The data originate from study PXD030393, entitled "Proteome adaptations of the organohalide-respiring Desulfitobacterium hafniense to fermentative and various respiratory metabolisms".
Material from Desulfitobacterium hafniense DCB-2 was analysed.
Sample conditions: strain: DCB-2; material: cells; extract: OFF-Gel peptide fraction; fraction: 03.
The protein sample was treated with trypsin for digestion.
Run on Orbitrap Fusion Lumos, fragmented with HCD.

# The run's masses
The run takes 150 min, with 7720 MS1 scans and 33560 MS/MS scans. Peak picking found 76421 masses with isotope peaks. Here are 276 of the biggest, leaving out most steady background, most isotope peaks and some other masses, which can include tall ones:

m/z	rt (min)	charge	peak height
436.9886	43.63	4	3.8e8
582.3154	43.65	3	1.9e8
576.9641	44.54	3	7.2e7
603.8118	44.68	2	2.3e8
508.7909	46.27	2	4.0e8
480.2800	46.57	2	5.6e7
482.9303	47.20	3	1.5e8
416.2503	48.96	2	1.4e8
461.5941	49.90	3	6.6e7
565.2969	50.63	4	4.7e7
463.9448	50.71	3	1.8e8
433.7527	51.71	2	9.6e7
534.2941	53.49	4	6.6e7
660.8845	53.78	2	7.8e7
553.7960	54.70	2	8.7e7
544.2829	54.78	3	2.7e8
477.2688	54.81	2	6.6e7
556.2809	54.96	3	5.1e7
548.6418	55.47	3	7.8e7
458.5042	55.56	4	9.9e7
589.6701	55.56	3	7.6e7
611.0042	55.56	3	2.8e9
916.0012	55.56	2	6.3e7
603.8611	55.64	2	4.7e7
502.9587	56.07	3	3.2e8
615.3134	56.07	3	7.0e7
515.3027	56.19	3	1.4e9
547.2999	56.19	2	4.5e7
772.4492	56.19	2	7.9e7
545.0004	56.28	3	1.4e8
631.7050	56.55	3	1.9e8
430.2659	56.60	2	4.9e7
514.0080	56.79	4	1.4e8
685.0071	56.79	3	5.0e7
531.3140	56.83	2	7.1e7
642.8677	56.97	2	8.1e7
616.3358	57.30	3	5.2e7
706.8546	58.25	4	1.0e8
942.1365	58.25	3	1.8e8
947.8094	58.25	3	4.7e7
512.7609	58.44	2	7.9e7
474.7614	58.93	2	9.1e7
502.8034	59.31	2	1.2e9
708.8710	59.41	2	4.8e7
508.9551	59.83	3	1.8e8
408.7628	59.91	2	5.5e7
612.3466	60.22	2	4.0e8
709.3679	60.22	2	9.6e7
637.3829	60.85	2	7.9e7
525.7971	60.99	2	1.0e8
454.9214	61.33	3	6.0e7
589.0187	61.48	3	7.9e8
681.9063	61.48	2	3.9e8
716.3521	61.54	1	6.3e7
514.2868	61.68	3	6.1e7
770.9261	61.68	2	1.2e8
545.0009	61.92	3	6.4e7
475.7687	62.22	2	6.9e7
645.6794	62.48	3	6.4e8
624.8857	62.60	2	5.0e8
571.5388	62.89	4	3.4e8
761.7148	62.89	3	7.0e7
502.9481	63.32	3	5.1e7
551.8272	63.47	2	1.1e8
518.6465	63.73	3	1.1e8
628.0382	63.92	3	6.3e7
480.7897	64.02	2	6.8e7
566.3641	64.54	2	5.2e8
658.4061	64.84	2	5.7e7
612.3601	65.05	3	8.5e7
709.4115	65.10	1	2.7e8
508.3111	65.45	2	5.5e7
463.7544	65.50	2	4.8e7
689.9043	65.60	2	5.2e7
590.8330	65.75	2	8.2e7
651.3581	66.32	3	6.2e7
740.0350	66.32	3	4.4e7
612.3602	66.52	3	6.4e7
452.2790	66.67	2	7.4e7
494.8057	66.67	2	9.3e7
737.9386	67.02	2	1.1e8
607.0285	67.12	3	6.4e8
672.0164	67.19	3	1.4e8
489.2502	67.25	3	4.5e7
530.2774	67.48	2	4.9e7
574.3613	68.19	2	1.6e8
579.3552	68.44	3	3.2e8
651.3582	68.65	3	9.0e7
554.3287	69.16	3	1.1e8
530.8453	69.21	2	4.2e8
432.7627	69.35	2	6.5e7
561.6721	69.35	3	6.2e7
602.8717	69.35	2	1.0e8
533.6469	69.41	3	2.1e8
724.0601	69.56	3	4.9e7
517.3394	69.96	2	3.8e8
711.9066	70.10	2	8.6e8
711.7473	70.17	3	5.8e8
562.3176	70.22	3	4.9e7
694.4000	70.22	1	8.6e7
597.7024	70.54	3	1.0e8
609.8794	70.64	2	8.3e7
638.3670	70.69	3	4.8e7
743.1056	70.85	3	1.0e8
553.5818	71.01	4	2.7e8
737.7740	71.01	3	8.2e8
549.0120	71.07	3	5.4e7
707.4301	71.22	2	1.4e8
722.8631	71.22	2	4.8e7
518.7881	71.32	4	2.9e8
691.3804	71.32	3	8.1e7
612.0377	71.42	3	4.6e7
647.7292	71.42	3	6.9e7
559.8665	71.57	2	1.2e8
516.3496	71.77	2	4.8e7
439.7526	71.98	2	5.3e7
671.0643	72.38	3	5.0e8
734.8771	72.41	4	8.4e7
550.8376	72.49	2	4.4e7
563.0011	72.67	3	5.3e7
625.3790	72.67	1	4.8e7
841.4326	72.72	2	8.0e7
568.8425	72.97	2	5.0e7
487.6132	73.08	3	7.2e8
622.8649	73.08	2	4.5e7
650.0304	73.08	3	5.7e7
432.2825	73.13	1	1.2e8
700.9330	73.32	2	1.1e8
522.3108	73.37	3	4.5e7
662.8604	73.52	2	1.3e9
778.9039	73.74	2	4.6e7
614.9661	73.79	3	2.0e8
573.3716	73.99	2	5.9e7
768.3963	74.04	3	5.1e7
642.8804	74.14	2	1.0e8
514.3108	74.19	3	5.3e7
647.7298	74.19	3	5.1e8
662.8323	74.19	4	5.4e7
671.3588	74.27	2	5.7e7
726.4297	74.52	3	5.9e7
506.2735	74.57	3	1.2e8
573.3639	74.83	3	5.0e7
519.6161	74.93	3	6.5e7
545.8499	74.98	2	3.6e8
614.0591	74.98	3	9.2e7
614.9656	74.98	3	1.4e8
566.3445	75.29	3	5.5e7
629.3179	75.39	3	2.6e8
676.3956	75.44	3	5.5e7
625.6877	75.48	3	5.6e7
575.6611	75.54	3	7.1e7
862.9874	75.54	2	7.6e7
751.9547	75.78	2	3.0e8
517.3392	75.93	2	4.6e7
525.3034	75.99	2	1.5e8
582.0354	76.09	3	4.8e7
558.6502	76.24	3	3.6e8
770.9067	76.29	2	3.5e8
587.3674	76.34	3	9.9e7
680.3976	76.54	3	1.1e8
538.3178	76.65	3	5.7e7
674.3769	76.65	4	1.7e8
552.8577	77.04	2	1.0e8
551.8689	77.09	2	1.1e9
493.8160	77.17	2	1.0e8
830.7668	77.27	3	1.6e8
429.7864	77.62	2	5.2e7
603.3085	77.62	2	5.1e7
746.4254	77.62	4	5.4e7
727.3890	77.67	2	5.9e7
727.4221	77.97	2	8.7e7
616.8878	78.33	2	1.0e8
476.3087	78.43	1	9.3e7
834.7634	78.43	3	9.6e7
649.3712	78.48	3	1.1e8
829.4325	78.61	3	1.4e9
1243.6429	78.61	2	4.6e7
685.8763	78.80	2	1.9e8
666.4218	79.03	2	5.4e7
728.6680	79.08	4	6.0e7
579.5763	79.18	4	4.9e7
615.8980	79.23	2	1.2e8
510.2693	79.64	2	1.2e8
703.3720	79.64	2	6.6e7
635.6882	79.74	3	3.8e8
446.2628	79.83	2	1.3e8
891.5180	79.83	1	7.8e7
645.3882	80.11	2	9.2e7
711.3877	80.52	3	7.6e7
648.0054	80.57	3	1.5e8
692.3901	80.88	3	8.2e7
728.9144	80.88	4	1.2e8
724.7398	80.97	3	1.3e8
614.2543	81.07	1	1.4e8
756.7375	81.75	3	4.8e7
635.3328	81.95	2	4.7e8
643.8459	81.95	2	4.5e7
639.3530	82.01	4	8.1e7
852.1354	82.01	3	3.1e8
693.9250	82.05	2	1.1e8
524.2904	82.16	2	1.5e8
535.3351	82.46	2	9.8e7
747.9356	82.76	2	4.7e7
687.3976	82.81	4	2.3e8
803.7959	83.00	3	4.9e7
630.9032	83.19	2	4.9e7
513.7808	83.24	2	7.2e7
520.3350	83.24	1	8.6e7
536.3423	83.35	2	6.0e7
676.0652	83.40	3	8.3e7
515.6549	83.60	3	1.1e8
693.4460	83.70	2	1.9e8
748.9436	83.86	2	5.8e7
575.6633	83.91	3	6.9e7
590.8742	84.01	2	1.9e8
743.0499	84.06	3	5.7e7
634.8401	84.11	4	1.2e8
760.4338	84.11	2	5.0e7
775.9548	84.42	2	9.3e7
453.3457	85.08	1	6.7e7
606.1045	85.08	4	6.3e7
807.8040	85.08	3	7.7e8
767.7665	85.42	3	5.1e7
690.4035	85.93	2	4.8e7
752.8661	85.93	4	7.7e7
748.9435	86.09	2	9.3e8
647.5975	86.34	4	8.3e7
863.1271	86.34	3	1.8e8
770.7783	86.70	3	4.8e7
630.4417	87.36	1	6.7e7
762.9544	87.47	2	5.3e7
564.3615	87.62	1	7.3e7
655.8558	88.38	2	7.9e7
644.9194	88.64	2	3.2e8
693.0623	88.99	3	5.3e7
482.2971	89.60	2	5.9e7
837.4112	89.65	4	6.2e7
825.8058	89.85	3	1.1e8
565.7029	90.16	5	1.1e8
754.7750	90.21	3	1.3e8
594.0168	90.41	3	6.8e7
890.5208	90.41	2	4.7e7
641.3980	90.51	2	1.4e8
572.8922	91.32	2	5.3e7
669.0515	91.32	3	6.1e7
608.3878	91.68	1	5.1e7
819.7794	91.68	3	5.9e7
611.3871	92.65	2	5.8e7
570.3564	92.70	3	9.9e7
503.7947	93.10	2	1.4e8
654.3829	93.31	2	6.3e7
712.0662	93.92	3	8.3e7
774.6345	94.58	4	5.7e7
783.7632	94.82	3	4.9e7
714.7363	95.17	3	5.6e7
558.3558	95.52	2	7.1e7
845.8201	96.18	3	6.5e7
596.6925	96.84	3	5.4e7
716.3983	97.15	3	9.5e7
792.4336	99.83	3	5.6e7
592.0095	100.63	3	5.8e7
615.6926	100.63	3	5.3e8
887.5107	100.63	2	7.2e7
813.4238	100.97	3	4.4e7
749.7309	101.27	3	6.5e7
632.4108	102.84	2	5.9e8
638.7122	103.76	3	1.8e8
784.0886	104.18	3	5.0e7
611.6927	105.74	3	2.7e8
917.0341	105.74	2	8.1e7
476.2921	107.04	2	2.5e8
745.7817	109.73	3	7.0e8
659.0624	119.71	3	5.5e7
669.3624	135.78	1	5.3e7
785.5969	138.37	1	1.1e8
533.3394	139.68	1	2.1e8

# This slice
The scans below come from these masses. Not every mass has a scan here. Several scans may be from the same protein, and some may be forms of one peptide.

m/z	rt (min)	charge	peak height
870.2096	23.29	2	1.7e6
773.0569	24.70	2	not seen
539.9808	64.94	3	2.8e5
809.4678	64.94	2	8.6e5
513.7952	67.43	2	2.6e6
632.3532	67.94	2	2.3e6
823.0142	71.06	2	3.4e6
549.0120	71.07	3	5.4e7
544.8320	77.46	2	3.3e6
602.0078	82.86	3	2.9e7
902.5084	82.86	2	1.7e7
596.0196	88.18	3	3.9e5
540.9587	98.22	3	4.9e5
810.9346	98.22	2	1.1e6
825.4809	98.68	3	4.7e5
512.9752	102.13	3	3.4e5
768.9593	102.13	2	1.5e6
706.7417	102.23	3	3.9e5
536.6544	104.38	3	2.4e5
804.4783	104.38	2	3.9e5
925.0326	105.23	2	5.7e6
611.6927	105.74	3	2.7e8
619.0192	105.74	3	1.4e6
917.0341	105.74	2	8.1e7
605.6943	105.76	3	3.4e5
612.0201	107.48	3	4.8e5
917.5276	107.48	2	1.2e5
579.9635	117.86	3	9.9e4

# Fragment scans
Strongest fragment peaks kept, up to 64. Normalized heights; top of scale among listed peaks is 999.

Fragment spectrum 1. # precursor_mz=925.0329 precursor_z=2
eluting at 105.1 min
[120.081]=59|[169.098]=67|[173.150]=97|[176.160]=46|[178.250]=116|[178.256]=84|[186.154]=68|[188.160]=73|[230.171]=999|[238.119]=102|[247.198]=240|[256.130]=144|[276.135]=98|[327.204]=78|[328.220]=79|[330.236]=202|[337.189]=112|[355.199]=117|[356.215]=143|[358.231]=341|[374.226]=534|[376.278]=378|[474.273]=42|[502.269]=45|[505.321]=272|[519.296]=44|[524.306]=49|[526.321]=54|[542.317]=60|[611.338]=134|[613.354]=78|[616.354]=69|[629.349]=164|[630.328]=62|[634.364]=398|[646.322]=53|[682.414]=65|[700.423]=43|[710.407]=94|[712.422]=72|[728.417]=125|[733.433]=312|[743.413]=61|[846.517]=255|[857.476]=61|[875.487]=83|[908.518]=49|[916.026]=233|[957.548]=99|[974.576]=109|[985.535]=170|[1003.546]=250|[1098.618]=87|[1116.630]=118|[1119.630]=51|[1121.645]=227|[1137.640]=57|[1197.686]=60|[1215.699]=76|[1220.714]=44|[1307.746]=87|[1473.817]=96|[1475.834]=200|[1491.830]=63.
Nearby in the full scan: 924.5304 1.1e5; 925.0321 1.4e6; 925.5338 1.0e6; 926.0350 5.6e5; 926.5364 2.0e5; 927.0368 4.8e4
What each peak is:
* 120.081 = immonium F
* 230.171 = intact tag
* 276.135 = internal FQ
* 330.236 = a1
* 358.231 = b1
* 376.278 = y1
* 505.321 = y2
* 524.306 = b3-H2O
* 542.317 = b3
* 611.338 = b4-H2O
* 616.354 = y3-H2O
* 629.349 = b4
* 634.364 = y3
* 646.322 = internal P(+15.99)ASVFQ
* 700.423 = a5
* 710.407 = b5-H2O
* 728.417 = b5
* 733.433 = y4
* 846.517 = y5
* 857.476 = b6-H2O
* 875.487 = b6
* 916.026 = precursor-H2O 2+
* 957.548 = y6-NH3
* 974.576 = y6
* 985.535 = b7-H2O
* 1003.546 = b7
* 1098.618 = b8-H2O
* 1116.630 = b8
* 1121.645 = y7
* 1197.686 = b9-H2O
* 1215.699 = b9
* 1220.714 = y8
* 1307.746 = y9
* 1473.817 = y11-H2O
* 1491.830 = y11
Possible sequences: {"(+229.16)-QP(+15.99)ASVFQLVEEK(+229.16)": 0.70}
Source protein: Rubrerythrin (Dhaf_2235, B8FSQ7), if the peptide is right

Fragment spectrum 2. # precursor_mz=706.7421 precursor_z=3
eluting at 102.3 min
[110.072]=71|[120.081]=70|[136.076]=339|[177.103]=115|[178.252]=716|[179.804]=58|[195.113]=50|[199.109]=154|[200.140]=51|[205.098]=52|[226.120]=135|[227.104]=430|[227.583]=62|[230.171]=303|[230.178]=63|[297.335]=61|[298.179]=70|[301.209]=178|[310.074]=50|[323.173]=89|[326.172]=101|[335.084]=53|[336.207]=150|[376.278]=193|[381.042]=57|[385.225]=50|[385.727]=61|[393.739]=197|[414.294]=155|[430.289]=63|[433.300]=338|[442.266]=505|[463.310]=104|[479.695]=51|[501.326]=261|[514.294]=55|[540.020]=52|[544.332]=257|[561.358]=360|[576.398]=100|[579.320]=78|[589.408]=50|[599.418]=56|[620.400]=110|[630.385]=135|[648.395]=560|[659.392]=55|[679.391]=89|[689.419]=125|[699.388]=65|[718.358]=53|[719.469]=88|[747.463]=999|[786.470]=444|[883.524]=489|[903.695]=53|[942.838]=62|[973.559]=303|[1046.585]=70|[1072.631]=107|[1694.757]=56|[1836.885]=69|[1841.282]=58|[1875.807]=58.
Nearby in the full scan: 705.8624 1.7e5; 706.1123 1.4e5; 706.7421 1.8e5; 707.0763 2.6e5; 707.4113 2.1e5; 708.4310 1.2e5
What each peak is:
* 120.081 = immonium F
* 136.076 = immonium Y
* 195.113 = internal PP
* 199.109 = internal PE-CO
* 226.120 = internal PQ
* 227.104 = internal PE
* 230.171 = intact tag
* 301.209 = b1
* 323.173 = internal PPQ
* 326.172 = internal VPE
* 376.278 = y1
* 385.225 = y5-NH3 2+
* 393.739 = y5 2+
* 414.294 = b2
* 433.300 = y2
* 442.266 = y6 2+
* 501.326 = b3
* 544.332 = y3-NH3
* 561.358 = y3
* 620.400 = a4
* 630.385 = b4-H2O
* 648.395 = b4
* 689.419 = y4
* 719.469 = a5
* 747.463 = b5
* 786.470 = y5
* 883.524 = y6
* 973.559 = b7
* 1046.585 = y7
* 1072.631 = b8
Possible sequences: {"(+229.16)-AISFVPEVYPPQQGK(+229.16)": 0.99}
Source protein: Rubrerythrin (Dhaf_2235, B8FSQ7)

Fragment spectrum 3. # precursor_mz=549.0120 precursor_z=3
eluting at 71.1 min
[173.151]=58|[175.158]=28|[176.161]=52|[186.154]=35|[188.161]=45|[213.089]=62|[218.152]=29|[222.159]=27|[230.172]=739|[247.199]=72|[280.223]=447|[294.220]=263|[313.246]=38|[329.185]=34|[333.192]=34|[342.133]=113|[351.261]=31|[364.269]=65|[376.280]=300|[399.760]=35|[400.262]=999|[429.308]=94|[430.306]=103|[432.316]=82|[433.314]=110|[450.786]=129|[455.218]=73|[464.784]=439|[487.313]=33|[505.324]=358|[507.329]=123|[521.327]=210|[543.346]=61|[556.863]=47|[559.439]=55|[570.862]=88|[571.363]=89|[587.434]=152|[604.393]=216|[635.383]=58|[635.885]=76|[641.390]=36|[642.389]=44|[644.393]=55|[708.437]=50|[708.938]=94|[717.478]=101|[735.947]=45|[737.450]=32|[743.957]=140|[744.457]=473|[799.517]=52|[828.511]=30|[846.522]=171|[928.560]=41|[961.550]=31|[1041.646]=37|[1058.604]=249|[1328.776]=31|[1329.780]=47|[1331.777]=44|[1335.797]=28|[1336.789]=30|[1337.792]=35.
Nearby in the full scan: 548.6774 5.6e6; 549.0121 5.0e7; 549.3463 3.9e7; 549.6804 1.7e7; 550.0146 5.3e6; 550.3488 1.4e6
What each peak is:
* 213.089 = internal PD
* 230.172 = intact tag
* 294.220 = b1 2+
* 342.133 = internal PDE
* 376.280 = y1
* 400.262 = b3 2+
* 455.218 = internal PDEL
* 464.784 = b4 2+
* 487.313 = y2-H2O
* 505.324 = y2
* 521.327 = b5 2+
* 559.439 = a1
* 570.862 = b6 2+
* 571.363 = b6 2+ isotope
* 587.434 = b1
* 604.393 = y3
* 635.383 = b7 2+
* 635.885 = b7 2+ isotope
* 717.478 = y4
* 799.517 = b3
* 828.511 = y5-H2O
* 846.522 = y5
* 928.560 = b4
* 961.550 = y6
* 1041.646 = b5
* 1058.604 = y7
Possible sequences: {"(+229.16)-K(+229.16)PDELVEK(+229.16)": 0.99}
Source protein: DUF1858 domain-containing protein (Dhaf_4076, B8FT69)

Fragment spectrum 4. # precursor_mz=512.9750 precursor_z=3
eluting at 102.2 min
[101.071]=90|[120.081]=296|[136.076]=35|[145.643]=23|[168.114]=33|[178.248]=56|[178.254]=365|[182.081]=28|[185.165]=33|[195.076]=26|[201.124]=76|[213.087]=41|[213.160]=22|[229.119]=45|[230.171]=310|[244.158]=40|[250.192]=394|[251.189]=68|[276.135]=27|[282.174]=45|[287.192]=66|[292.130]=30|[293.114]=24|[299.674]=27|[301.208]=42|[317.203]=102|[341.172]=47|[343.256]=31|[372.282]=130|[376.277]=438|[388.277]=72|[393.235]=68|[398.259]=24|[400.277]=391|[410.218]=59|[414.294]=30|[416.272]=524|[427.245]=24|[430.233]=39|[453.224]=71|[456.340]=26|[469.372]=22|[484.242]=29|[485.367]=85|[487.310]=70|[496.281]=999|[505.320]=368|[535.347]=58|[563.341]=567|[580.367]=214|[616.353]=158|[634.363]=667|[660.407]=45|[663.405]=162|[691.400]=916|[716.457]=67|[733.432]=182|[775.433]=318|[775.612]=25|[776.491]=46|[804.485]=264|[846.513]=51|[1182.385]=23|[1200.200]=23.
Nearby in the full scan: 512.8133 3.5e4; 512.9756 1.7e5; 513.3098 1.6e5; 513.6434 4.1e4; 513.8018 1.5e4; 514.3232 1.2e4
What each peak is:
* 101.071 = immonium Q
* 120.081 = immonium F
* 185.165 = internal LV-CO
* 201.124 = internal VE-CO
* 213.160 = internal LV
* 229.119 = internal VE
* 230.171 = intact tag
* 244.158 = y2-H2O 2+
* 276.135 = internal FQ
* 317.203 = b1
* 376.277 = y1
* 388.277 = a2
* 398.259 = b2-H2O
* 416.272 = b2
* 487.310 = y2-H2O
* 505.320 = y2
* 535.347 = a3
* 563.341 = b3
* 616.353 = y3-H2O
* 634.363 = y3
* 663.405 = a4
* 691.400 = b4
* 733.432 = y4
* 776.491 = a5
* 804.485 = b5
* 846.513 = y5
Possible sequences: {"(+229.16)-SVFQLVEEK(+229.16)": 0.99}
Source protein: Rubrerythrin (Dhaf_2235, B8FSQ7)

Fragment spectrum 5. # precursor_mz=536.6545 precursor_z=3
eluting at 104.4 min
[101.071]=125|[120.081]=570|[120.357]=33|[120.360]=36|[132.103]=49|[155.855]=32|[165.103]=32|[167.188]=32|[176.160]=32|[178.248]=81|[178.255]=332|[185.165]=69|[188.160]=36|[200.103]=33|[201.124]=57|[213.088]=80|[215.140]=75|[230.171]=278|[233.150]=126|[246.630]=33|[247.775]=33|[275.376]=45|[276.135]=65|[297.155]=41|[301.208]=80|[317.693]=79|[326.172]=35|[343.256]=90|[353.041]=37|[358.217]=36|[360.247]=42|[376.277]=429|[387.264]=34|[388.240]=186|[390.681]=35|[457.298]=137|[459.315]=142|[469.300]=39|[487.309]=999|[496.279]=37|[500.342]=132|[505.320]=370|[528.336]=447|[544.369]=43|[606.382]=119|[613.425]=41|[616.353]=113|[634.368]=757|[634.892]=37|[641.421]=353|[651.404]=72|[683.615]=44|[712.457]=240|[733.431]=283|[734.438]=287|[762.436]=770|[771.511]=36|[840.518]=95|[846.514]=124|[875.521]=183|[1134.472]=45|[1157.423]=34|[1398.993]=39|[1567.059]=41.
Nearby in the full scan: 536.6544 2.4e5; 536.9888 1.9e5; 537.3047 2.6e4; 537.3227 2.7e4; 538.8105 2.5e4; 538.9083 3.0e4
Against scan 4, this peptide measures about 71.04 Da heavier. Shared peaks include that scan's y1, y2, y4 and y5. Shifted by that mass: that scan's b1 to 388.240 (b2 here), b2 to 487.309 (b3 here), b4 to 762.436 (b5 here), b5 to 875.521 (b6 here).
What each peak is:
* 101.071 = immonium Q
* 120.081 = immonium F
* 230.171 = intact tag
* 276.135 = internal FQ
* 301.208 = b1
* 358.217 = y4-H2O 2+
* 360.247 = a2
* 376.277 = y1
* 388.240 = b2
* 459.315 = a3
* 469.300 = b3-H2O
* 487.309 = b3
* 505.320 = y2
* 616.353 = y3-H2O
* 733.431 = y4
* 734.438 = a5
* 762.436 = b5
* 846.514 = y5
* 875.521 = b6
Possible sequences: {"(+229.16)-ASVFQLVEEK(+229.16)": 0.99}
Source protein: Rubrerythrin (Dhaf_2235, B8FSQ7)

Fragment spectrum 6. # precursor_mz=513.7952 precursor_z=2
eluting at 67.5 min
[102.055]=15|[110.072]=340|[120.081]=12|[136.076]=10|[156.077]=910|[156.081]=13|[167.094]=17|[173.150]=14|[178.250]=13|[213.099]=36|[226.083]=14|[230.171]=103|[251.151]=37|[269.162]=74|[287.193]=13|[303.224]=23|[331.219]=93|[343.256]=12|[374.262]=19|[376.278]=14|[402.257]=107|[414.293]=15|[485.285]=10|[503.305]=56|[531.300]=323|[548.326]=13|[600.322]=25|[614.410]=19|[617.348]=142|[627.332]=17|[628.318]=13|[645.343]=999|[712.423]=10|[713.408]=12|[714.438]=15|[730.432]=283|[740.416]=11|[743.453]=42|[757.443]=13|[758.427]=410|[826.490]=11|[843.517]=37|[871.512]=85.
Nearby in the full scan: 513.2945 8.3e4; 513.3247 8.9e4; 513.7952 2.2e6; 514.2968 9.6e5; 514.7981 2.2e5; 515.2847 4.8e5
What each peak is:
* 102.055 = immonium E
* 110.072 = immonium H
* 156.077 = y1
* 230.171 = intact tag
* 251.151 = y2-H2O
* 269.162 = y2
* 303.224 = a1
* 331.219 = b1
* 374.262 = a2
* 402.257 = b2
* 503.305 = a3
* 531.300 = b3
* 617.348 = a4
* 627.332 = b4-H2O
* 628.318 = b4-NH3
* 645.343 = b4
* 730.432 = a5
* 740.416 = b5-H2O
* 758.427 = b5
* 843.517 = a6
* 871.512 = b6
Possible sequences: {"(+229.16)-TAENLLH": 0.99}
Source protein: Rubrerythrin (Dhaf_2235, B8FSQ7)

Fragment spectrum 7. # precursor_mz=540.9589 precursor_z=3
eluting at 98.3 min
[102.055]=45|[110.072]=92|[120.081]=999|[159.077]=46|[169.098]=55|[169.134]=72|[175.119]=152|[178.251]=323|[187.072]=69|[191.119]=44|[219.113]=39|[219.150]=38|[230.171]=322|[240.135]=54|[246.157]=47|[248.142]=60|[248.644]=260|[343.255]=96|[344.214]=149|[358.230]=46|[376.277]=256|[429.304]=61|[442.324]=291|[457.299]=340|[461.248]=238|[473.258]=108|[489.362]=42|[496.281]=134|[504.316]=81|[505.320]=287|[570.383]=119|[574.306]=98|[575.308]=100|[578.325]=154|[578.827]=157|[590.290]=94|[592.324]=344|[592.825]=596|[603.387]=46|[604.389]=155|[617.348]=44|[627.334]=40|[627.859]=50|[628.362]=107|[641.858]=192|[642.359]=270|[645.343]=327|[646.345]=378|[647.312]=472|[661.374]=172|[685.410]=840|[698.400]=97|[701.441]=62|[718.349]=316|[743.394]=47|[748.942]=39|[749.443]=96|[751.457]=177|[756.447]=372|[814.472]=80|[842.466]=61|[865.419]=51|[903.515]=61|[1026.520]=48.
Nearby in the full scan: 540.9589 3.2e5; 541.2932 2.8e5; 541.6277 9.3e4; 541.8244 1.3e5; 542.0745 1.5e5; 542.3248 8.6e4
What each peak is:
* 102.055 = immonium E
* 120.081 = immonium F
* 175.119 = y1
* 230.171 = intact tag
* 246.157 = y2
* 344.214 = b1
* 429.304 = a2
* 457.299 = b2
* 461.248 = y4
* 570.383 = b3
* 590.290 = y5
* 647.312 = y6
* 685.410 = b4
* 718.349 = y7
* 756.447 = b5
* 865.419 = y8
* 903.515 = b6
Possible sequences: {"(+229.16)-NLLDAFAGESQAR": 0.99}
Source protein: Rubrerythrin (Dhaf_2235, B8FSQ7)

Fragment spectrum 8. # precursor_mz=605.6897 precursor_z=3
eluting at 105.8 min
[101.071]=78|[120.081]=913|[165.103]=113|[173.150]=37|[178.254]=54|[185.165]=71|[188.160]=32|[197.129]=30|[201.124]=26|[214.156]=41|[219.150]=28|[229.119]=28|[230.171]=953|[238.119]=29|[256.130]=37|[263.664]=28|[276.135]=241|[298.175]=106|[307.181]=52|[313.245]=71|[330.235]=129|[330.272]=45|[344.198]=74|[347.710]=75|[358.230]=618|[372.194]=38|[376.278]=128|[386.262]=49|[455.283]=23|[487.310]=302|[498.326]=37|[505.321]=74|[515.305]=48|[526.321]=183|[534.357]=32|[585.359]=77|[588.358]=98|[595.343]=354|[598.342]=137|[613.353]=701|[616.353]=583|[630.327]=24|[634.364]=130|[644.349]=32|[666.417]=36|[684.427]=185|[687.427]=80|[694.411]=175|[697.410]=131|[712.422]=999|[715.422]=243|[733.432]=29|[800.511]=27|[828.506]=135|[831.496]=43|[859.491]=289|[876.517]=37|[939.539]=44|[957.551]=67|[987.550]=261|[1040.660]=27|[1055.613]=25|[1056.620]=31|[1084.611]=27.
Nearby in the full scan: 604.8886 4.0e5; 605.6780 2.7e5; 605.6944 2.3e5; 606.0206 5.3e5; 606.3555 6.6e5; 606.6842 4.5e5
What each peak is: no ion series assigned
Possible sequences: not identified

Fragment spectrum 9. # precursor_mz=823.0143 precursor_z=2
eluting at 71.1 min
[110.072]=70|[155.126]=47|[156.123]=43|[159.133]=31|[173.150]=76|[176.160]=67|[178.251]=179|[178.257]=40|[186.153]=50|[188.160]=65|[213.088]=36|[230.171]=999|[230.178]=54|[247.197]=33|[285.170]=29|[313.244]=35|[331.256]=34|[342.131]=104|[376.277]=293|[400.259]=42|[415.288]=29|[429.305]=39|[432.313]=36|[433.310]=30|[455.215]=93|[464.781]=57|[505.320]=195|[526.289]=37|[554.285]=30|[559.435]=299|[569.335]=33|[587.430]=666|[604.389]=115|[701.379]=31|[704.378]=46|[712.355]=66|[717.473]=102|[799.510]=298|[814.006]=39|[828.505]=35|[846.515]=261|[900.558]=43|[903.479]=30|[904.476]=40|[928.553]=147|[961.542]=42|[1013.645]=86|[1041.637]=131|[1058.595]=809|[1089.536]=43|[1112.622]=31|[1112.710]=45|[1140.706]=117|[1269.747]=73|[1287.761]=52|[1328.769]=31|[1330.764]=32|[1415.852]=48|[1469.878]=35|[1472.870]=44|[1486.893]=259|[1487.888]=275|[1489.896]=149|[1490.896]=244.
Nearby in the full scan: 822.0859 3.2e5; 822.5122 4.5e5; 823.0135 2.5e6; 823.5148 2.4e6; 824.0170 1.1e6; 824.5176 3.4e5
The same neutral mass as scan 3, at another charge and at about the same time. Shared peaks include scan 3's b5, y1, y2, y3, y4, y5, y6 and y7.
What each peak is:
* 213.088 = internal PD
* 230.171 = intact tag
* 342.131 = internal PDE
* 376.277 = y1
* 455.215 = internal PDEL
* 464.781 = b4 2+
* 505.320 = y2
* 554.285 = internal PDELV
* 559.435 = a1
* 587.430 = b1
* 604.389 = y3
* 717.473 = y4
* 799.510 = b3
* 814.006 = precursor-H2O 2+
* 828.505 = y5-H2O
* 846.515 = y5
* 900.558 = a4
* 928.553 = b4
* 961.542 = y6
* 1013.645 = a5
* 1041.637 = b5
* 1058.595 = y7
* 1112.710 = a6
* 1140.706 = b6
* 1269.747 = b7
Possible sequences: {"(+229.16)-K(+229.16)PDELVEK(+229.16)": 0.99}
Source protein: DUF1858 domain-containing protein (Dhaf_4076, B8FT69)

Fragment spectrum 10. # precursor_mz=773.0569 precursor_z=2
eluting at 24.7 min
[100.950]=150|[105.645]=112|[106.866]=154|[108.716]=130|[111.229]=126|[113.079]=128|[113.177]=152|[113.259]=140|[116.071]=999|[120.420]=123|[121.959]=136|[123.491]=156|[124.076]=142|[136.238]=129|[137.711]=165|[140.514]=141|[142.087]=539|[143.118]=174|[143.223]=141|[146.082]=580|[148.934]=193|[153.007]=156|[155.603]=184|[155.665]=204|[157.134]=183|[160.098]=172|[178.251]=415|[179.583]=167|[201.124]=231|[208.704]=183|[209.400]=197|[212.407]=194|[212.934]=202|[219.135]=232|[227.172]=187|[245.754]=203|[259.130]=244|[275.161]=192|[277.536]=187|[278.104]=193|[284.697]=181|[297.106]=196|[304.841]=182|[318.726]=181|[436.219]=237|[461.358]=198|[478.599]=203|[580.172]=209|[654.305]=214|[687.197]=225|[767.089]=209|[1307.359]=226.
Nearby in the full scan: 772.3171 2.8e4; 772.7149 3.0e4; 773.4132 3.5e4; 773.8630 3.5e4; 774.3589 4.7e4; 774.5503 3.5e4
What each peak is: no ion series assigned
Possible sequences: unassigned

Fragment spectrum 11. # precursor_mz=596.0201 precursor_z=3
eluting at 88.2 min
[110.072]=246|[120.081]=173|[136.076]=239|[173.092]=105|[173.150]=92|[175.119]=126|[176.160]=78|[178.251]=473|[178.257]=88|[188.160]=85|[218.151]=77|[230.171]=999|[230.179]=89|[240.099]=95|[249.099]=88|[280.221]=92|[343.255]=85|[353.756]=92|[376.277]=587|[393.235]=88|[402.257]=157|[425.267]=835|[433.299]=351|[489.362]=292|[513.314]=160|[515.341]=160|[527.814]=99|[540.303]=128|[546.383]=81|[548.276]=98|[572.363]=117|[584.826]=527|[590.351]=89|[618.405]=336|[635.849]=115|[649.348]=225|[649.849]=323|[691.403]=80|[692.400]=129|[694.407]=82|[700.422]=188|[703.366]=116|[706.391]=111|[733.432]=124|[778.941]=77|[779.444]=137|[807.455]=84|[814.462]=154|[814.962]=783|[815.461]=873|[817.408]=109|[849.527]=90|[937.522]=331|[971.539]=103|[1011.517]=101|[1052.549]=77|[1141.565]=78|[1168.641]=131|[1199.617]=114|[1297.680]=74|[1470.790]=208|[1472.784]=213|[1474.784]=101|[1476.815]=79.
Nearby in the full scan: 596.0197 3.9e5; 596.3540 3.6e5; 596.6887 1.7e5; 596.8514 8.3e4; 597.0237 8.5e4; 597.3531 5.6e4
What each peak is:
* 120.081 = immonium F
* 230.171 = intact tag
* 376.277 = y1
* 425.267 = b3 2+
* 489.362 = y2
* 584.826 = b6 2+
* 618.405 = y3
* 649.348 = b7 2+
* 649.849 = b7 2+ isotope
* 733.432 = y4
* 849.527 = b3
* 937.522 = y6
* 1052.549 = y7
* 1168.641 = b6
* 1199.617 = y8
* 1297.680 = b7
Possible sequences: {"(+229.16)-K(+229.16)FN(+0.98)GFDELK(+229.16)": 0.99}
Source protein: Riboflavin biosynthesis protein (Dhaf_3672, B8FR02)

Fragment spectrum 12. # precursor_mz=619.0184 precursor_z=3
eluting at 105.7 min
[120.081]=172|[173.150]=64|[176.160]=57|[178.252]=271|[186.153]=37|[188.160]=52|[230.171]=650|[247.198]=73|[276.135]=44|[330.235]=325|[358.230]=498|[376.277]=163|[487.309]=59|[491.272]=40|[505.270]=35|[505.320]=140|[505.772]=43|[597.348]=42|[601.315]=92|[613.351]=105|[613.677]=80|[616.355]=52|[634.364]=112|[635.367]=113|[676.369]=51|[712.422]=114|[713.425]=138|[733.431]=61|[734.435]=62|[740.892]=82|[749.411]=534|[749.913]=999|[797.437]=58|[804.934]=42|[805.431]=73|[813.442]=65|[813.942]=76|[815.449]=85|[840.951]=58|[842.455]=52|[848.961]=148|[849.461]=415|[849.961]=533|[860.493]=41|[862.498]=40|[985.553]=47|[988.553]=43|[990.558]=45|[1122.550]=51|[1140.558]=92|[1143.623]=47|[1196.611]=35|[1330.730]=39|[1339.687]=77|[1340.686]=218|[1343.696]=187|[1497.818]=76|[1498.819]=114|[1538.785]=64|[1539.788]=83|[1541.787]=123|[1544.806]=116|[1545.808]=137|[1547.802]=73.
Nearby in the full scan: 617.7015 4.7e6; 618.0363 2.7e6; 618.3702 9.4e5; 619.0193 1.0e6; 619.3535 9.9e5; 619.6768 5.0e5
What each peak is: no ion series assigned
Possible sequences: no reliable match

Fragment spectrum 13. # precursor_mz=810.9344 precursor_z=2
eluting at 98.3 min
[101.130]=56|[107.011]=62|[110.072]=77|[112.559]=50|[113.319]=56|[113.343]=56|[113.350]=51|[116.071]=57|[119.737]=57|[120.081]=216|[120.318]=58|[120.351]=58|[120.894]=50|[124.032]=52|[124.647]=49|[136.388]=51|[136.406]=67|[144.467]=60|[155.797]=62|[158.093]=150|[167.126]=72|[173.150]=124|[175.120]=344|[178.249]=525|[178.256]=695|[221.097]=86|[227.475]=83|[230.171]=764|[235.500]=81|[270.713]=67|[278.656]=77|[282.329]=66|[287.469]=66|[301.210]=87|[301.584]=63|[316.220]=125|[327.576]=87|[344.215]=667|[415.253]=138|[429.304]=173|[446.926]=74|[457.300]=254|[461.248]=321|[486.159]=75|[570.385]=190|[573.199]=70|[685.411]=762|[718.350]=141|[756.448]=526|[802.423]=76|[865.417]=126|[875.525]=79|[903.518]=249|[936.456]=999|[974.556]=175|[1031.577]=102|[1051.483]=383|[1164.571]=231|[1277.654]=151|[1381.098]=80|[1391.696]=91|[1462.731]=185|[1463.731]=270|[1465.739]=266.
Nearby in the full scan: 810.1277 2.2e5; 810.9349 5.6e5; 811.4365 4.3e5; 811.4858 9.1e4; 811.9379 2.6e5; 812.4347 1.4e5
Same neutral mass as scan 7, at another charge and at about the same time. Recurring here: scan 7's b3, b4, b5, b6, y1, y4, y7 and y8.
What each peak is:
* 120.081 = immonium F
* 158.093 = y1-NH3
* 175.120 = y1
* 230.171 = intact tag
* 316.220 = a1
* 344.215 = b1
* 429.304 = a2
* 457.300 = b2
* 461.248 = y4
* 570.385 = b3
* 685.411 = b4
* 718.350 = y7
* 756.448 = b5
* 802.423 = precursor-NH3 2+
* 865.417 = y8
* 875.525 = a6
* 903.518 = b6
* 936.456 = y9
* 974.556 = b7
* 1031.577 = b8
* 1051.483 = y10
* 1164.571 = y11
* 1277.654 = y12
Possible sequences: {"(+229.16)-NLLDAFAGESQAR": 0.99}
Source protein: Rubrerythrin (Dhaf_2235, B8FSQ7)

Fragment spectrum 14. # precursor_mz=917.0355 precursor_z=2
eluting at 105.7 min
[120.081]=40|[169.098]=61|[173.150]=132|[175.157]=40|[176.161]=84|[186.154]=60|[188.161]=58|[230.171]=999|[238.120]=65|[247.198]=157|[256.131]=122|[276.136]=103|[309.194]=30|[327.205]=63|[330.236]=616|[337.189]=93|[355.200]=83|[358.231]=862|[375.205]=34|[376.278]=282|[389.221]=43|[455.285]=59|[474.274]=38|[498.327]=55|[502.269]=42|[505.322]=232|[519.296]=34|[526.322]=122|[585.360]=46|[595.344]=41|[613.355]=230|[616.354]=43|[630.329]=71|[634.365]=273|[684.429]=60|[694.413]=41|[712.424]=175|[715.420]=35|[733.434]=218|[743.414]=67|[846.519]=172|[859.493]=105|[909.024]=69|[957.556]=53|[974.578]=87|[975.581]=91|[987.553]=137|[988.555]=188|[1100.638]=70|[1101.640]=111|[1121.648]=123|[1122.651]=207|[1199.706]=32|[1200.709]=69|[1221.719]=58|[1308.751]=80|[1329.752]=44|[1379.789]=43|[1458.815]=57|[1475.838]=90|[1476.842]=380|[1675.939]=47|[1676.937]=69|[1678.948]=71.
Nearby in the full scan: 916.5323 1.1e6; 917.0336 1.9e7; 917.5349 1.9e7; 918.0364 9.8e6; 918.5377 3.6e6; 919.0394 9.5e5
Relative to scan 5, the neutral mass is about 225.11 Da heavier. The peaks in common include scan 5's y1, y2, y4 and y5. Shifted by that mass: that scan's b1 to 526.322 (b3 here), b2 to 613.355 (b4 here), b3 to 712.424 (b5 here), b5 to 987.553 (b7 here), b6 to 1100.638 (b8 here).
What each peak is:
* 120.081 = immonium F
* 169.098 = internal PA
* 230.171 = intact tag
* 238.120 = internal PAS-H2O
* 256.131 = internal PAS
* 276.136 = internal FQ
* 330.236 = a1
* 355.200 = internal PASV
* 358.231 = b1
* 375.205 = internal VFQ
* 376.278 = y1
* 389.221 = internal FQL
* 455.285 = b2
* 498.327 = a3
* 502.269 = internal PASVF
* 505.322 = y2
* 526.322 = b3
* 585.360 = a4
* 595.344 = b4-H2O
* 613.355 = b4
* 616.354 = y3-H2O
* 630.329 = internal PASVFQ
* 634.365 = y3
* 684.429 = a5
* 694.413 = b5-H2O
* 712.424 = b5
* 715.420 = y4-H2O
* 733.434 = y4
* 846.519 = y5
* 859.493 = b6
* 957.556 = y6-NH3
* 974.578 = y6
* 975.581 = y6 isotope
* 987.553 = b7
* 1100.638 = b8
* 1121.648 = y7
* 1199.706 = b9
* 1458.815 = y11-NH3
* 1475.838 = y11
Possible sequences: {"(+229.16)-QPASVFQLVEEK(+229.16)": 0.99}
Source protein: Rubrerythrin (Dhaf_2235, B8FSQ7)

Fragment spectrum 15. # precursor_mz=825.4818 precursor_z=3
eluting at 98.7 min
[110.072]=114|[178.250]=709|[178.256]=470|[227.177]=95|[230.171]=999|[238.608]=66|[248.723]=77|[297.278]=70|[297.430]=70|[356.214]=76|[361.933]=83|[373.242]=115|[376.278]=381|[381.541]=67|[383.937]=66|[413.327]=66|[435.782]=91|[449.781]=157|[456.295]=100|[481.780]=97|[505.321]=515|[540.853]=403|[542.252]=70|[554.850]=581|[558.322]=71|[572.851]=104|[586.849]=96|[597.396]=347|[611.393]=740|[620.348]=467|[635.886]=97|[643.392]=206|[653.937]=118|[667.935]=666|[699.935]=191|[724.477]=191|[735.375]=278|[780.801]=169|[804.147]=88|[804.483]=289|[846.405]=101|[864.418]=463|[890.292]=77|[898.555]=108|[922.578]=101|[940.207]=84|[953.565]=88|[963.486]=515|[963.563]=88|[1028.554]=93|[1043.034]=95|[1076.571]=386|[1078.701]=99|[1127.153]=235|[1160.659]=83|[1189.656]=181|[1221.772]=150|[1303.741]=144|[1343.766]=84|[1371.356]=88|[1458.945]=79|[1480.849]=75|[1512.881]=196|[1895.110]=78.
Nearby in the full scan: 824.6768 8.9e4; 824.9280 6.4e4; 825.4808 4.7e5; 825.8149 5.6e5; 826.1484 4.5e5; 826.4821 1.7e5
What each peak is:
* 230.171 = intact tag
* 376.278 = y1
* 481.780 = b4 2+
* 505.321 = y2
* 586.849 = b6 2+
* 620.348 = y3
* 643.392 = b7 2+
* 699.935 = b8 2+
* 735.375 = y4
* 804.147 = precursor-CH4SO 3+
* 846.405 = y5-H2O
* 864.418 = y5
* 898.555 = b4-CH4SO
* 963.486 = y6
* 1076.571 = y7
* 1189.656 = y8
* 1221.772 = b7-CH4SO
* 1512.881 = y11
Possible sequences: {"(+229.16)-M(+15.99)NNK(+229.16)PLLLIVEDDEK(+229.16)": 0.99}
Source protein: Stage 0 sporulation protein A homolog (Dhaf_4626, B8FXM6)

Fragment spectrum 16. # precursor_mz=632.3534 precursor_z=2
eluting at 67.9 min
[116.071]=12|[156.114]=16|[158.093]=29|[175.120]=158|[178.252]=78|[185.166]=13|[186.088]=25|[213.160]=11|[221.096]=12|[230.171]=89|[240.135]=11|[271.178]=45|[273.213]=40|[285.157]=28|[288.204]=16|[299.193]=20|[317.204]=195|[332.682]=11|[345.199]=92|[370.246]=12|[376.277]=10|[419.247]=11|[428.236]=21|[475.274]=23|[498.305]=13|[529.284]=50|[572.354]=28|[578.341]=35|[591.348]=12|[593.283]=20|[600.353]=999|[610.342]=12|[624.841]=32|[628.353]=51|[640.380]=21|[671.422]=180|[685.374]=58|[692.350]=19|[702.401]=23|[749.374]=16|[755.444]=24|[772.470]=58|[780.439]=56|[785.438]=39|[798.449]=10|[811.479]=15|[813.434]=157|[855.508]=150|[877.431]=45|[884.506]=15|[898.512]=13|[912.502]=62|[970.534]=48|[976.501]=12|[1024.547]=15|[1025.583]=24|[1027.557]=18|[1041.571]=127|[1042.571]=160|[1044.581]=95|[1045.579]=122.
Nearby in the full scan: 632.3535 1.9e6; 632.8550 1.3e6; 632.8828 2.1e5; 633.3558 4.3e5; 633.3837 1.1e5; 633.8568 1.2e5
What each peak is:
* 158.093 = y1-NH3
* 175.120 = y1
* 230.171 = intact tag
* 271.178 = y2-NH3
* 285.157 = internal VGQ
* 288.204 = y2
* 317.204 = a1
* 345.199 = b1
* 370.246 = y3-NH3
* 428.236 = b2-CH4SO
* 498.305 = y4-NH3
* 529.284 = b3-CH4SO
* 572.354 = y5
* 593.283 = b3
* 600.353 = precursor-CH4SO 2+
* 628.353 = b4-CH4SO
* 671.422 = y6
* 685.374 = b5-CH4SO
* 692.350 = b4
* 749.374 = b5
* 755.444 = y7-NH3
* 772.470 = y7
* 813.434 = b6-CH4SO
* 855.508 = y8-CH4SO
* 877.431 = b6
* 912.502 = b7-CH4SO
* 976.501 = b7
* 1025.583 = b8-CH4SO
Possible sequences: {"(+229.16)-DM(+15.99)TVGQVLR": 0.99}
Source protein: DUF1858 domain-containing protein (Dhaf_4076, B8FT69)

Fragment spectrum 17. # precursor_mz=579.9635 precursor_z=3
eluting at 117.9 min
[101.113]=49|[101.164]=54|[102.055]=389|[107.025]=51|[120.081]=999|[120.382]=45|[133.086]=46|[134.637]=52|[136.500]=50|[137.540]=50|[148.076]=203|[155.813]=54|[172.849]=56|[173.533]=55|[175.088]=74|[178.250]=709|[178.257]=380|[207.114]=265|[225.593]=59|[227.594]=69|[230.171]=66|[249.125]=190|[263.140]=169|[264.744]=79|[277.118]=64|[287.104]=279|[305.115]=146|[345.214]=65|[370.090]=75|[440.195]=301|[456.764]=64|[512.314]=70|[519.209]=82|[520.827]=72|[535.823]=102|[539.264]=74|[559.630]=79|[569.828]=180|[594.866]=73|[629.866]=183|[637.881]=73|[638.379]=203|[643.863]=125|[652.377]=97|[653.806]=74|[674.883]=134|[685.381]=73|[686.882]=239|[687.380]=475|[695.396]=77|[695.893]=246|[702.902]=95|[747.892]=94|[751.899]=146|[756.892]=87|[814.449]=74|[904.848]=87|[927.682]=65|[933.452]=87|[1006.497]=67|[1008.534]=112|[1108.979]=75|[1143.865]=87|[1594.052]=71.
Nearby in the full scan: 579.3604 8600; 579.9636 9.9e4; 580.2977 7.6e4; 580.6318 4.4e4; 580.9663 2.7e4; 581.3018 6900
What each peak is: no ion series assigned
Possible sequences: unknown

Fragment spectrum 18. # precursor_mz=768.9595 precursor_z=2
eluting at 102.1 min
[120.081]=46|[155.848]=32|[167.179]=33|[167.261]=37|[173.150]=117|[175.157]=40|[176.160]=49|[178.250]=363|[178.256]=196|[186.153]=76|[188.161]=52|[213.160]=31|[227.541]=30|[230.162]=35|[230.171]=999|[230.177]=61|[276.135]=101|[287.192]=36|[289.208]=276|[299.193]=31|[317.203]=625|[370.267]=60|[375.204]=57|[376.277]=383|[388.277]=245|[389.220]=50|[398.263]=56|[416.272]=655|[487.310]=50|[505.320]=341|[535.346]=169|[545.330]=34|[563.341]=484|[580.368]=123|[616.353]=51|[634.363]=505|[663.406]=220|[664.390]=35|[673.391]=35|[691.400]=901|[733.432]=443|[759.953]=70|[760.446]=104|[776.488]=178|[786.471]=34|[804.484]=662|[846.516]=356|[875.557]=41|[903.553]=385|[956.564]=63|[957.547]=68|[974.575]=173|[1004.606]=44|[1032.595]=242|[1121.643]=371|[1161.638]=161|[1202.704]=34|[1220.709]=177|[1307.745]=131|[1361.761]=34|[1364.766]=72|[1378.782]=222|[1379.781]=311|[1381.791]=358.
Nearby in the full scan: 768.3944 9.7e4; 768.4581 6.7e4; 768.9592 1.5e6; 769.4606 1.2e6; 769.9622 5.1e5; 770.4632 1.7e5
Same neutral mass as scan 4, at another charge and at about the same time. The peaks in common include that scan's b3, b4, b5, y1, y2, y3, y4 and y5.
What each peak is:
* 120.081 = immonium F
* 213.160 = internal LV
* 230.171 = intact tag
* 276.135 = internal FQ
* 289.208 = a1
* 317.203 = b1
* 375.204 = internal VFQ
* 376.277 = y1
* 388.277 = a2
* 389.220 = internal FQL
* 398.263 = b2-H2O
* 416.272 = b2
* 487.310 = y2-H2O
* 505.320 = y2
* 535.346 = a3
* 545.330 = b3-H2O
* 563.341 = b3
* 616.353 = y3-H2O
* 634.363 = y3
* 663.406 = a4
* 673.391 = b4-H2O
* 691.400 = b4
* 733.432 = y4
* 759.953 = precursor-H2O 2+
* 760.446 = precursor-NH3 2+
* 776.488 = a5
* 786.471 = b5-H2O
* 804.484 = b5
* 846.516 = y5
* 875.557 = a6
* 903.553 = b6
* 956.564 = y6-H2O
* 957.547 = y6-NH3
* 974.575 = y6
* 1004.606 = a7
* 1032.595 = b7
* 1121.643 = y7
* 1161.638 = b8
* 1202.704 = y8-H2O
* 1220.709 = y8
Possible sequences: {"(+229.16)-SVFQLVEEK(+229.16)": 0.99}
Source protein: Rubrerythrin (Dhaf_2235, B8FSQ7)

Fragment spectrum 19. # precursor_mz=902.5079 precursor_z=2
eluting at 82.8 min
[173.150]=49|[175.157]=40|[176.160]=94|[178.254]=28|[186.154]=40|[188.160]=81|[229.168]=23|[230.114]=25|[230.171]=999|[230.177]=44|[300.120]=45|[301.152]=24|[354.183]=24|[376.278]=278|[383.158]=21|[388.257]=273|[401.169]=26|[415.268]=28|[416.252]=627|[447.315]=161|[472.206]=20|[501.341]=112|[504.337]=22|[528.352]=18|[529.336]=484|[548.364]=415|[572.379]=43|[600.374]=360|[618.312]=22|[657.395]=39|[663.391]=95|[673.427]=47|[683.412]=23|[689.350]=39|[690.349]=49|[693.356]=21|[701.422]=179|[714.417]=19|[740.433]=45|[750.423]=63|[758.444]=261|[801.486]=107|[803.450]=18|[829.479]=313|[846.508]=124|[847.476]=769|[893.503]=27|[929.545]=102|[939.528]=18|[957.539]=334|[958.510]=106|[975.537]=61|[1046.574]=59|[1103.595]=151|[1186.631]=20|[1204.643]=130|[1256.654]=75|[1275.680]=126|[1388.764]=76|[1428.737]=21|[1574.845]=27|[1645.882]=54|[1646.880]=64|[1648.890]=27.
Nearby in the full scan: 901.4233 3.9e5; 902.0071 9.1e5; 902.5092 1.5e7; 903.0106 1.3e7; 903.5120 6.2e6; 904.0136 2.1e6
What each peak is:
* 230.114 = internal ATG
* 230.171 = intact tag
* 300.120 = internal PSD
* 301.152 = internal ATGA
* 376.278 = y1
* 388.257 = a1
* 401.169 = internal PSDT
* 416.252 = b1
* 447.315 = y2
* 472.206 = internal PSDTA
* 501.341 = a2
* 529.336 = b2
* 548.364 = y3
* 572.379 = a3
* 600.374 = b3
* 663.391 = y4
* 673.427 = a4
* 683.412 = b4-H2O
* 701.422 = b4
* 740.433 = b5-H2O
* 750.423 = y5
* 758.444 = b5
* 801.486 = a6
* 829.479 = b6
* 847.476 = y6
* 893.503 = precursor-H2O 2+
* 929.545 = a7
* 939.528 = b7-H2O
* 957.539 = b7
* 958.510 = y7-NH3
* 975.537 = y7
* 1046.574 = y8
* 1103.595 = y9
* 1186.631 = y10-H2O
* 1204.643 = y10
* 1256.654 = b10
* 1275.680 = y11
* 1388.764 = y12
* 1428.737 = b12
Possible sequences: {"(+229.16)-WLATGAQPSDTAK(+229.16)": 0.99}
Source protein: Small ribosomal subunit protein bS16 (rpsP, B8FRL6)

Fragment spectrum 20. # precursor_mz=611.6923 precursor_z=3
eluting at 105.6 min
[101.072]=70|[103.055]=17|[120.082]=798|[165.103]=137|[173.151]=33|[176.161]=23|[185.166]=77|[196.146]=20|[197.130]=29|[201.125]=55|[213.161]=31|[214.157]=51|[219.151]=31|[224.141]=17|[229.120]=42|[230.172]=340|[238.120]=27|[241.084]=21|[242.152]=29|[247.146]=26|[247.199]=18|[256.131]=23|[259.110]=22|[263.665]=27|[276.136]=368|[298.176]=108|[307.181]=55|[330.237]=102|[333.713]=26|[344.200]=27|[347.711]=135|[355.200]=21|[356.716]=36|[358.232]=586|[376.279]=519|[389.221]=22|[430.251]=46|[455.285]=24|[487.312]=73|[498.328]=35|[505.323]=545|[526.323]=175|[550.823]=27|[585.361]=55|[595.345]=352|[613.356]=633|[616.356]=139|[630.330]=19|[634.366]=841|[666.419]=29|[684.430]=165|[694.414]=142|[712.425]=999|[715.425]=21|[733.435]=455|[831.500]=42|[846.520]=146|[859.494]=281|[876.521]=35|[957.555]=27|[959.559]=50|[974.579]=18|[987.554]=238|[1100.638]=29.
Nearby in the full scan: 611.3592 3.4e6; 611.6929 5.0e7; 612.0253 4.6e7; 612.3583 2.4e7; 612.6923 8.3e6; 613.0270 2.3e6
The same neutral mass as scan 14, in a different charge state and at about the same time. Recurring here: that scan's b7, b8, y1, y2, y3, y4, y5 and y6.
What each peak is:
* 101.072 = immonium Q
* 120.082 = immonium F
* 185.166 = internal LV-CO
* 201.125 = internal VE-CO
* 213.161 = internal LV
* 214.157 = internal QL-CO
* 219.151 = internal VF-CO
* 229.120 = internal VE
* 230.172 = intact tag
* 238.120 = internal PAS-H2O
* 242.152 = internal QL
* 247.146 = internal VF
* 256.131 = internal PAS
* 276.136 = internal FQ
* 330.237 = a1
* 355.200 = internal PASV
* 358.232 = b1
* 376.279 = y1
* 389.221 = internal FQL
* 455.285 = b2
* 487.312 = y2-H2O
* 498.328 = a3
* 505.323 = y2
* 526.323 = b3
* 585.361 = a4
* 595.345 = b4-H2O
* 613.356 = b4
* 616.356 = y3-H2O
* 630.330 = internal PASVFQ
* 634.366 = y3
* 684.430 = a5
* 694.414 = b5-H2O
* 712.425 = b5
* 715.425 = y4-H2O
* 733.435 = y4
* 831.500 = a6
* 846.520 = y5
* 859.494 = b6
* 957.555 = y6-NH3
* 959.559 = a7
* 974.579 = y6
* 987.554 = b7
* 1100.638 = b8
Possible sequences: {"(+229.16)-QPASVFQLVEEK(+229.16)": 0.99}
Source protein: Rubrerythrin (Dhaf_2235, B8FSQ7)

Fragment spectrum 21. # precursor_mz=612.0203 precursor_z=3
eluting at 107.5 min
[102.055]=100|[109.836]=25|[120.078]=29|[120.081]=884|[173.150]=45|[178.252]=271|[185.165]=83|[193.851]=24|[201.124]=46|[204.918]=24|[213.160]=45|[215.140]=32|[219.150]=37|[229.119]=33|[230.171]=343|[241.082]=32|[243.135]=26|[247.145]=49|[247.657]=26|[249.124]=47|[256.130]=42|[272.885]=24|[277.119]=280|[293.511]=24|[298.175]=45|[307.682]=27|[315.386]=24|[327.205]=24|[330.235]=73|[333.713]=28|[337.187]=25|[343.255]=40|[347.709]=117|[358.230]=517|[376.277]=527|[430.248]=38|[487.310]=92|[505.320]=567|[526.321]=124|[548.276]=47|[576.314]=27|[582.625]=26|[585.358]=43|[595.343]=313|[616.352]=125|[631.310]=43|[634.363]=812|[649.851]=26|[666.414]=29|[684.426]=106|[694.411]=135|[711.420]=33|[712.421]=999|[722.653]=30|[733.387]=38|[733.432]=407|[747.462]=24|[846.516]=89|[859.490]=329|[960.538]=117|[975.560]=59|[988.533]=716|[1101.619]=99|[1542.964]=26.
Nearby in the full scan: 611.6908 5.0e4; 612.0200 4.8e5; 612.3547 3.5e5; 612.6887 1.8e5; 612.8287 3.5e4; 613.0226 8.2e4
Against scan 14, this peptide measures about 0.98 Da heavier. Shared peaks include that scan's b3, b5, b6, y1, y2, y3, y4 and y5. Shifted by that mass: that scan's b7 to 988.533, b8 to 1101.619, y6 to 975.560.
What each peak is:
* 102.055 = immonium E
* 120.081 = immonium F
* 185.165 = internal LV-CO
* 201.124 = internal VE-CO
* 213.160 = internal LV
* 215.140 = internal Q(+0.98)L-CO
* 219.150 = internal VF-CO
* 229.119 = internal VE
* 230.171 = intact tag
* 243.135 = internal Q(+0.98)L
* 247.145 = internal VF
* 249.124 = internal FQ(+0.98)-CO
* 256.130 = internal PAS
* 277.119 = internal FQ(+0.98)
* 330.235 = a1
* 358.230 = b1
* 376.277 = y1
* 487.310 = y2-H2O
* 505.320 = y2
* 526.321 = b3
* 595.343 = b4-H2O
* 616.352 = y3-H2O
* 631.310 = internal PASVFQ(+0.98)
* 634.363 = y3
* 684.426 = a5
* 694.411 = b5-H2O
* 712.421 = b5
* 733.432 = y4
* 846.516 = y5
* 859.490 = b6
* 960.538 = a7
* 975.560 = y6
* 988.533 = b7
* 1101.619 = b8
Possible sequences: {"(+229.16)-QPASVFQ(+0.98)LVEEK(+229.16)": 0.99}
Source protein: Rubrerythrin (Dhaf_2235, B8FSQ7)

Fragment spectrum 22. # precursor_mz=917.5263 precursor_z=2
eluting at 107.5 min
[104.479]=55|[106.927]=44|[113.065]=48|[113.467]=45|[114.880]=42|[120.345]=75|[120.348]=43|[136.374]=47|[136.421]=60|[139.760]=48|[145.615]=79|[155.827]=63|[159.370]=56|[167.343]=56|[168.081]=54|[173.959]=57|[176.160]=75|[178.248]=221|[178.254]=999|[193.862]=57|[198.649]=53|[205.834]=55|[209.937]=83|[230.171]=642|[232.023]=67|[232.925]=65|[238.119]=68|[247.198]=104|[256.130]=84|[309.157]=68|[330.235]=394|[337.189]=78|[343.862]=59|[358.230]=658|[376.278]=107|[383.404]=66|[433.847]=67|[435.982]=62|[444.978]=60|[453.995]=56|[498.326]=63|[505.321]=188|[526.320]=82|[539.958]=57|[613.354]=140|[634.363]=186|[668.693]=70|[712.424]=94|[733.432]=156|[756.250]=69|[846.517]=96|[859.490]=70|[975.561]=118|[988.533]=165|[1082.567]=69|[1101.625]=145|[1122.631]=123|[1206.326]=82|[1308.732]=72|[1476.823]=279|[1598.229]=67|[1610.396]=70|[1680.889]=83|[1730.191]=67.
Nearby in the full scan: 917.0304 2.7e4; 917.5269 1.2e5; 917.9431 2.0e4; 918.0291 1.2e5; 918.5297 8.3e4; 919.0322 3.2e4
Same neutral mass as scan 21, at another charge and at about the same time. Recurring here: scan 21's b7, b8, y1, y2, y3, y4, y5 and y6.
What each peak is:
* 230.171 = intact tag
* 238.119 = internal PAS-H2O
* 256.130 = internal PAS
* 330.235 = a1
* 358.230 = b1
* 376.278 = y1
* 498.326 = a3
* 505.321 = y2
* 526.320 = b3
* 613.354 = b4
* 634.363 = y3
* 712.424 = b5
* 733.432 = y4
* 846.517 = y5
* 859.490 = b6
* 975.561 = y6
* 988.533 = b7
* 1101.625 = b8
* 1122.631 = y7
* 1308.732 = y9
* 1476.823 = y11
Possible sequences: {"(+229.16)-QPASVFQ(+0.98)LVEEK(+229.16)": 0.99}
Source protein: Rubrerythrin (Dhaf_2235, B8FSQ7)

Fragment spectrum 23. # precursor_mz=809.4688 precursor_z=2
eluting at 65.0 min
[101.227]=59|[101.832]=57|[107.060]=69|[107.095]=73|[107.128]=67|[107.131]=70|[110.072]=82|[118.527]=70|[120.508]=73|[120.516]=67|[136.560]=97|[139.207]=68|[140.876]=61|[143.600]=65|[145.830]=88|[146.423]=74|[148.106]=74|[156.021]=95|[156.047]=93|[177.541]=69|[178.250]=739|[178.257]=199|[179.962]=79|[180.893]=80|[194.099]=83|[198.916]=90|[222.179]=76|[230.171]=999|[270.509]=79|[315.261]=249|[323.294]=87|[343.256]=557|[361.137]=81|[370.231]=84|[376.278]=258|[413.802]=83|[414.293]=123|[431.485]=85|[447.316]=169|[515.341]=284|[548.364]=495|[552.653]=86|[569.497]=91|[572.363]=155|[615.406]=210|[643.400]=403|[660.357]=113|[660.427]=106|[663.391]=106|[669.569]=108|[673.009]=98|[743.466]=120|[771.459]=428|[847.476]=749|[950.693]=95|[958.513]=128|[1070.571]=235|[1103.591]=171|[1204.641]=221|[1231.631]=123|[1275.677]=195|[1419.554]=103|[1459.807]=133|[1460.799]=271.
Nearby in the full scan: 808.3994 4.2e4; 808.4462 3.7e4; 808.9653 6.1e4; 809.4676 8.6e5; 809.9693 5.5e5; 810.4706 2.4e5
Against scan 19, the neutral mass is about 186.08 Da lighter. The peaks in common include that scan's y1, y2, y3, y4, y6, y9, y10 and y11. Shifted by that mass: scan 19's b2 to 343.256 (b1 here), b3 to 414.293 (b2 here), b4 to 515.341 (b3 here), b5 to 572.363 (b4 here), b6 to 643.400 (b5 here).
What each peak is:
* 230.171 = intact tag
* 315.261 = a1
* 343.256 = b1
* 376.278 = y1
* 414.293 = b2
* 447.316 = y2
* 515.341 = b3
* 548.364 = y3
* 572.363 = b4
* 615.406 = a5
* 643.400 = b5
* 663.391 = y4
* 743.466 = a6
* 771.459 = b6
* 847.476 = y6
* 958.513 = y7-NH3
* 1070.571 = b9
* 1103.591 = y9
* 1204.641 = y10
* 1275.677 = y11
Possible sequences: {"(+229.16)-LATGAQPSDTAK(+229.16)": 0.99}
Source protein: Small ribosomal subunit protein bS16 (rpsP, B8FRL6)

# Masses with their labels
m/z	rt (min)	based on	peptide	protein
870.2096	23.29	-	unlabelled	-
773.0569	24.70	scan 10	unlabelled	-
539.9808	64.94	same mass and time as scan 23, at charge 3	(+229.16)-LATGAQPSDTAK(+229.16)	rpsP
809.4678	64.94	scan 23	(+229.16)-LATGAQPSDTAK(+229.16)	rpsP
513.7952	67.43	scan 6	(+229.16)-TAENLLH	Rubrerythrin (B8FSQ7)
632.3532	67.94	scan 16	(+229.16)-DM(+15.99)TVGQVLR	DUF1858 domain-containing protein (B8FT69)
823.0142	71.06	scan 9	(+229.16)-K(+229.16)PDELVEK(+229.16)	DUF1858 domain-containing protein (B8FT69)
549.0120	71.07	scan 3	(+229.16)-K(+229.16)PDELVEK(+229.16)	DUF1858 domain-containing protein (B8FT69)
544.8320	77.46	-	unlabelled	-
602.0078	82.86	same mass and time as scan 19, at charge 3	(+229.16)-WLATGAQPSDTAK(+229.16)	rpsP
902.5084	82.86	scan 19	(+229.16)-WLATGAQPSDTAK(+229.16)	rpsP
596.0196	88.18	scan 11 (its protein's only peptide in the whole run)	(+229.16)-K(+229.16)FN(+0.98)GFDELK(+229.16)	Riboflavin biosynthesis protein (B8FR02) (rests on one peptide)
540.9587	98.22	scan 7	(+229.16)-NLLDAFAGESQAR	Rubrerythrin (B8FSQ7)
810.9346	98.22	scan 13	(+229.16)-NLLDAFAGESQAR	Rubrerythrin (B8FSQ7)
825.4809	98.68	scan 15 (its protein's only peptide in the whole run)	(+229.16)-M(+15.99)NNK(+229.16)PLLLIVEDDEK(+229.16)	Stage 0 sporulation protein A homolog (B8FXM6) (rests on one peptide)
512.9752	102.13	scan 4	(+229.16)-SVFQLVEEK(+229.16)	Rubrerythrin (B8FSQ7)
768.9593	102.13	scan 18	(+229.16)-SVFQLVEEK(+229.16)	Rubrerythrin (B8FSQ7)
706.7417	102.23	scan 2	(+229.16)-AISFVPEVYPPQQGK(+229.16)	Rubrerythrin (B8FSQ7)
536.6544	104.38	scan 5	(+229.16)-ASVFQLVEEK(+229.16)	Rubrerythrin (B8FSQ7)
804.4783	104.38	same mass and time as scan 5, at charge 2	(+229.16)-ASVFQLVEEK(+229.16)	Rubrerythrin (B8FSQ7)
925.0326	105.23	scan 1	(+229.16)-QP(+15.99)ASVFQLVEEK(+229.16) (uncertain)	Rubrerythrin (B8FSQ7), if the peptide is right
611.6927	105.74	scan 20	(+229.16)-QPASVFQLVEEK(+229.16)	Rubrerythrin (B8FSQ7)
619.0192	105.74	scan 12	unlabelled	-
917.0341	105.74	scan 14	(+229.16)-QPASVFQLVEEK(+229.16)	Rubrerythrin (B8FSQ7)
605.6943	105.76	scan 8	unlabelled	-
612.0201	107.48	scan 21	(+229.16)-QPASVFQ(+0.98)LVEEK(+229.16)	Rubrerythrin (B8FSQ7)
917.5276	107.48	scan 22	(+229.16)-QPASVFQ(+0.98)LVEEK(+229.16)	Rubrerythrin (B8FSQ7)
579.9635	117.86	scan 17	unlabelled	-

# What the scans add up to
- Scans 2, 4, 5, 6, 7, 13, 14, 18, 20, 21 and 22: 6 peptides of Rubrerythrin (Dhaf_2235, B8FSQ7). These scans cover residues 52-66, 200-211, 226-238 and 284-290 of its 392 residues. Scan 1 may belong here too.
- Scans 3, 9 and 16: 2 peptides of DUF1858 domain-containing protein (Dhaf_4076, B8FT69). These scans cover residues 5-13 and 50-57 of its 65 residues.
- Scans 19 and 23: 2 peptides of Small ribosomal subunit protein bS16 (rpsP, B8FRL6). These scans cover residues 59-71 of its 88 residues.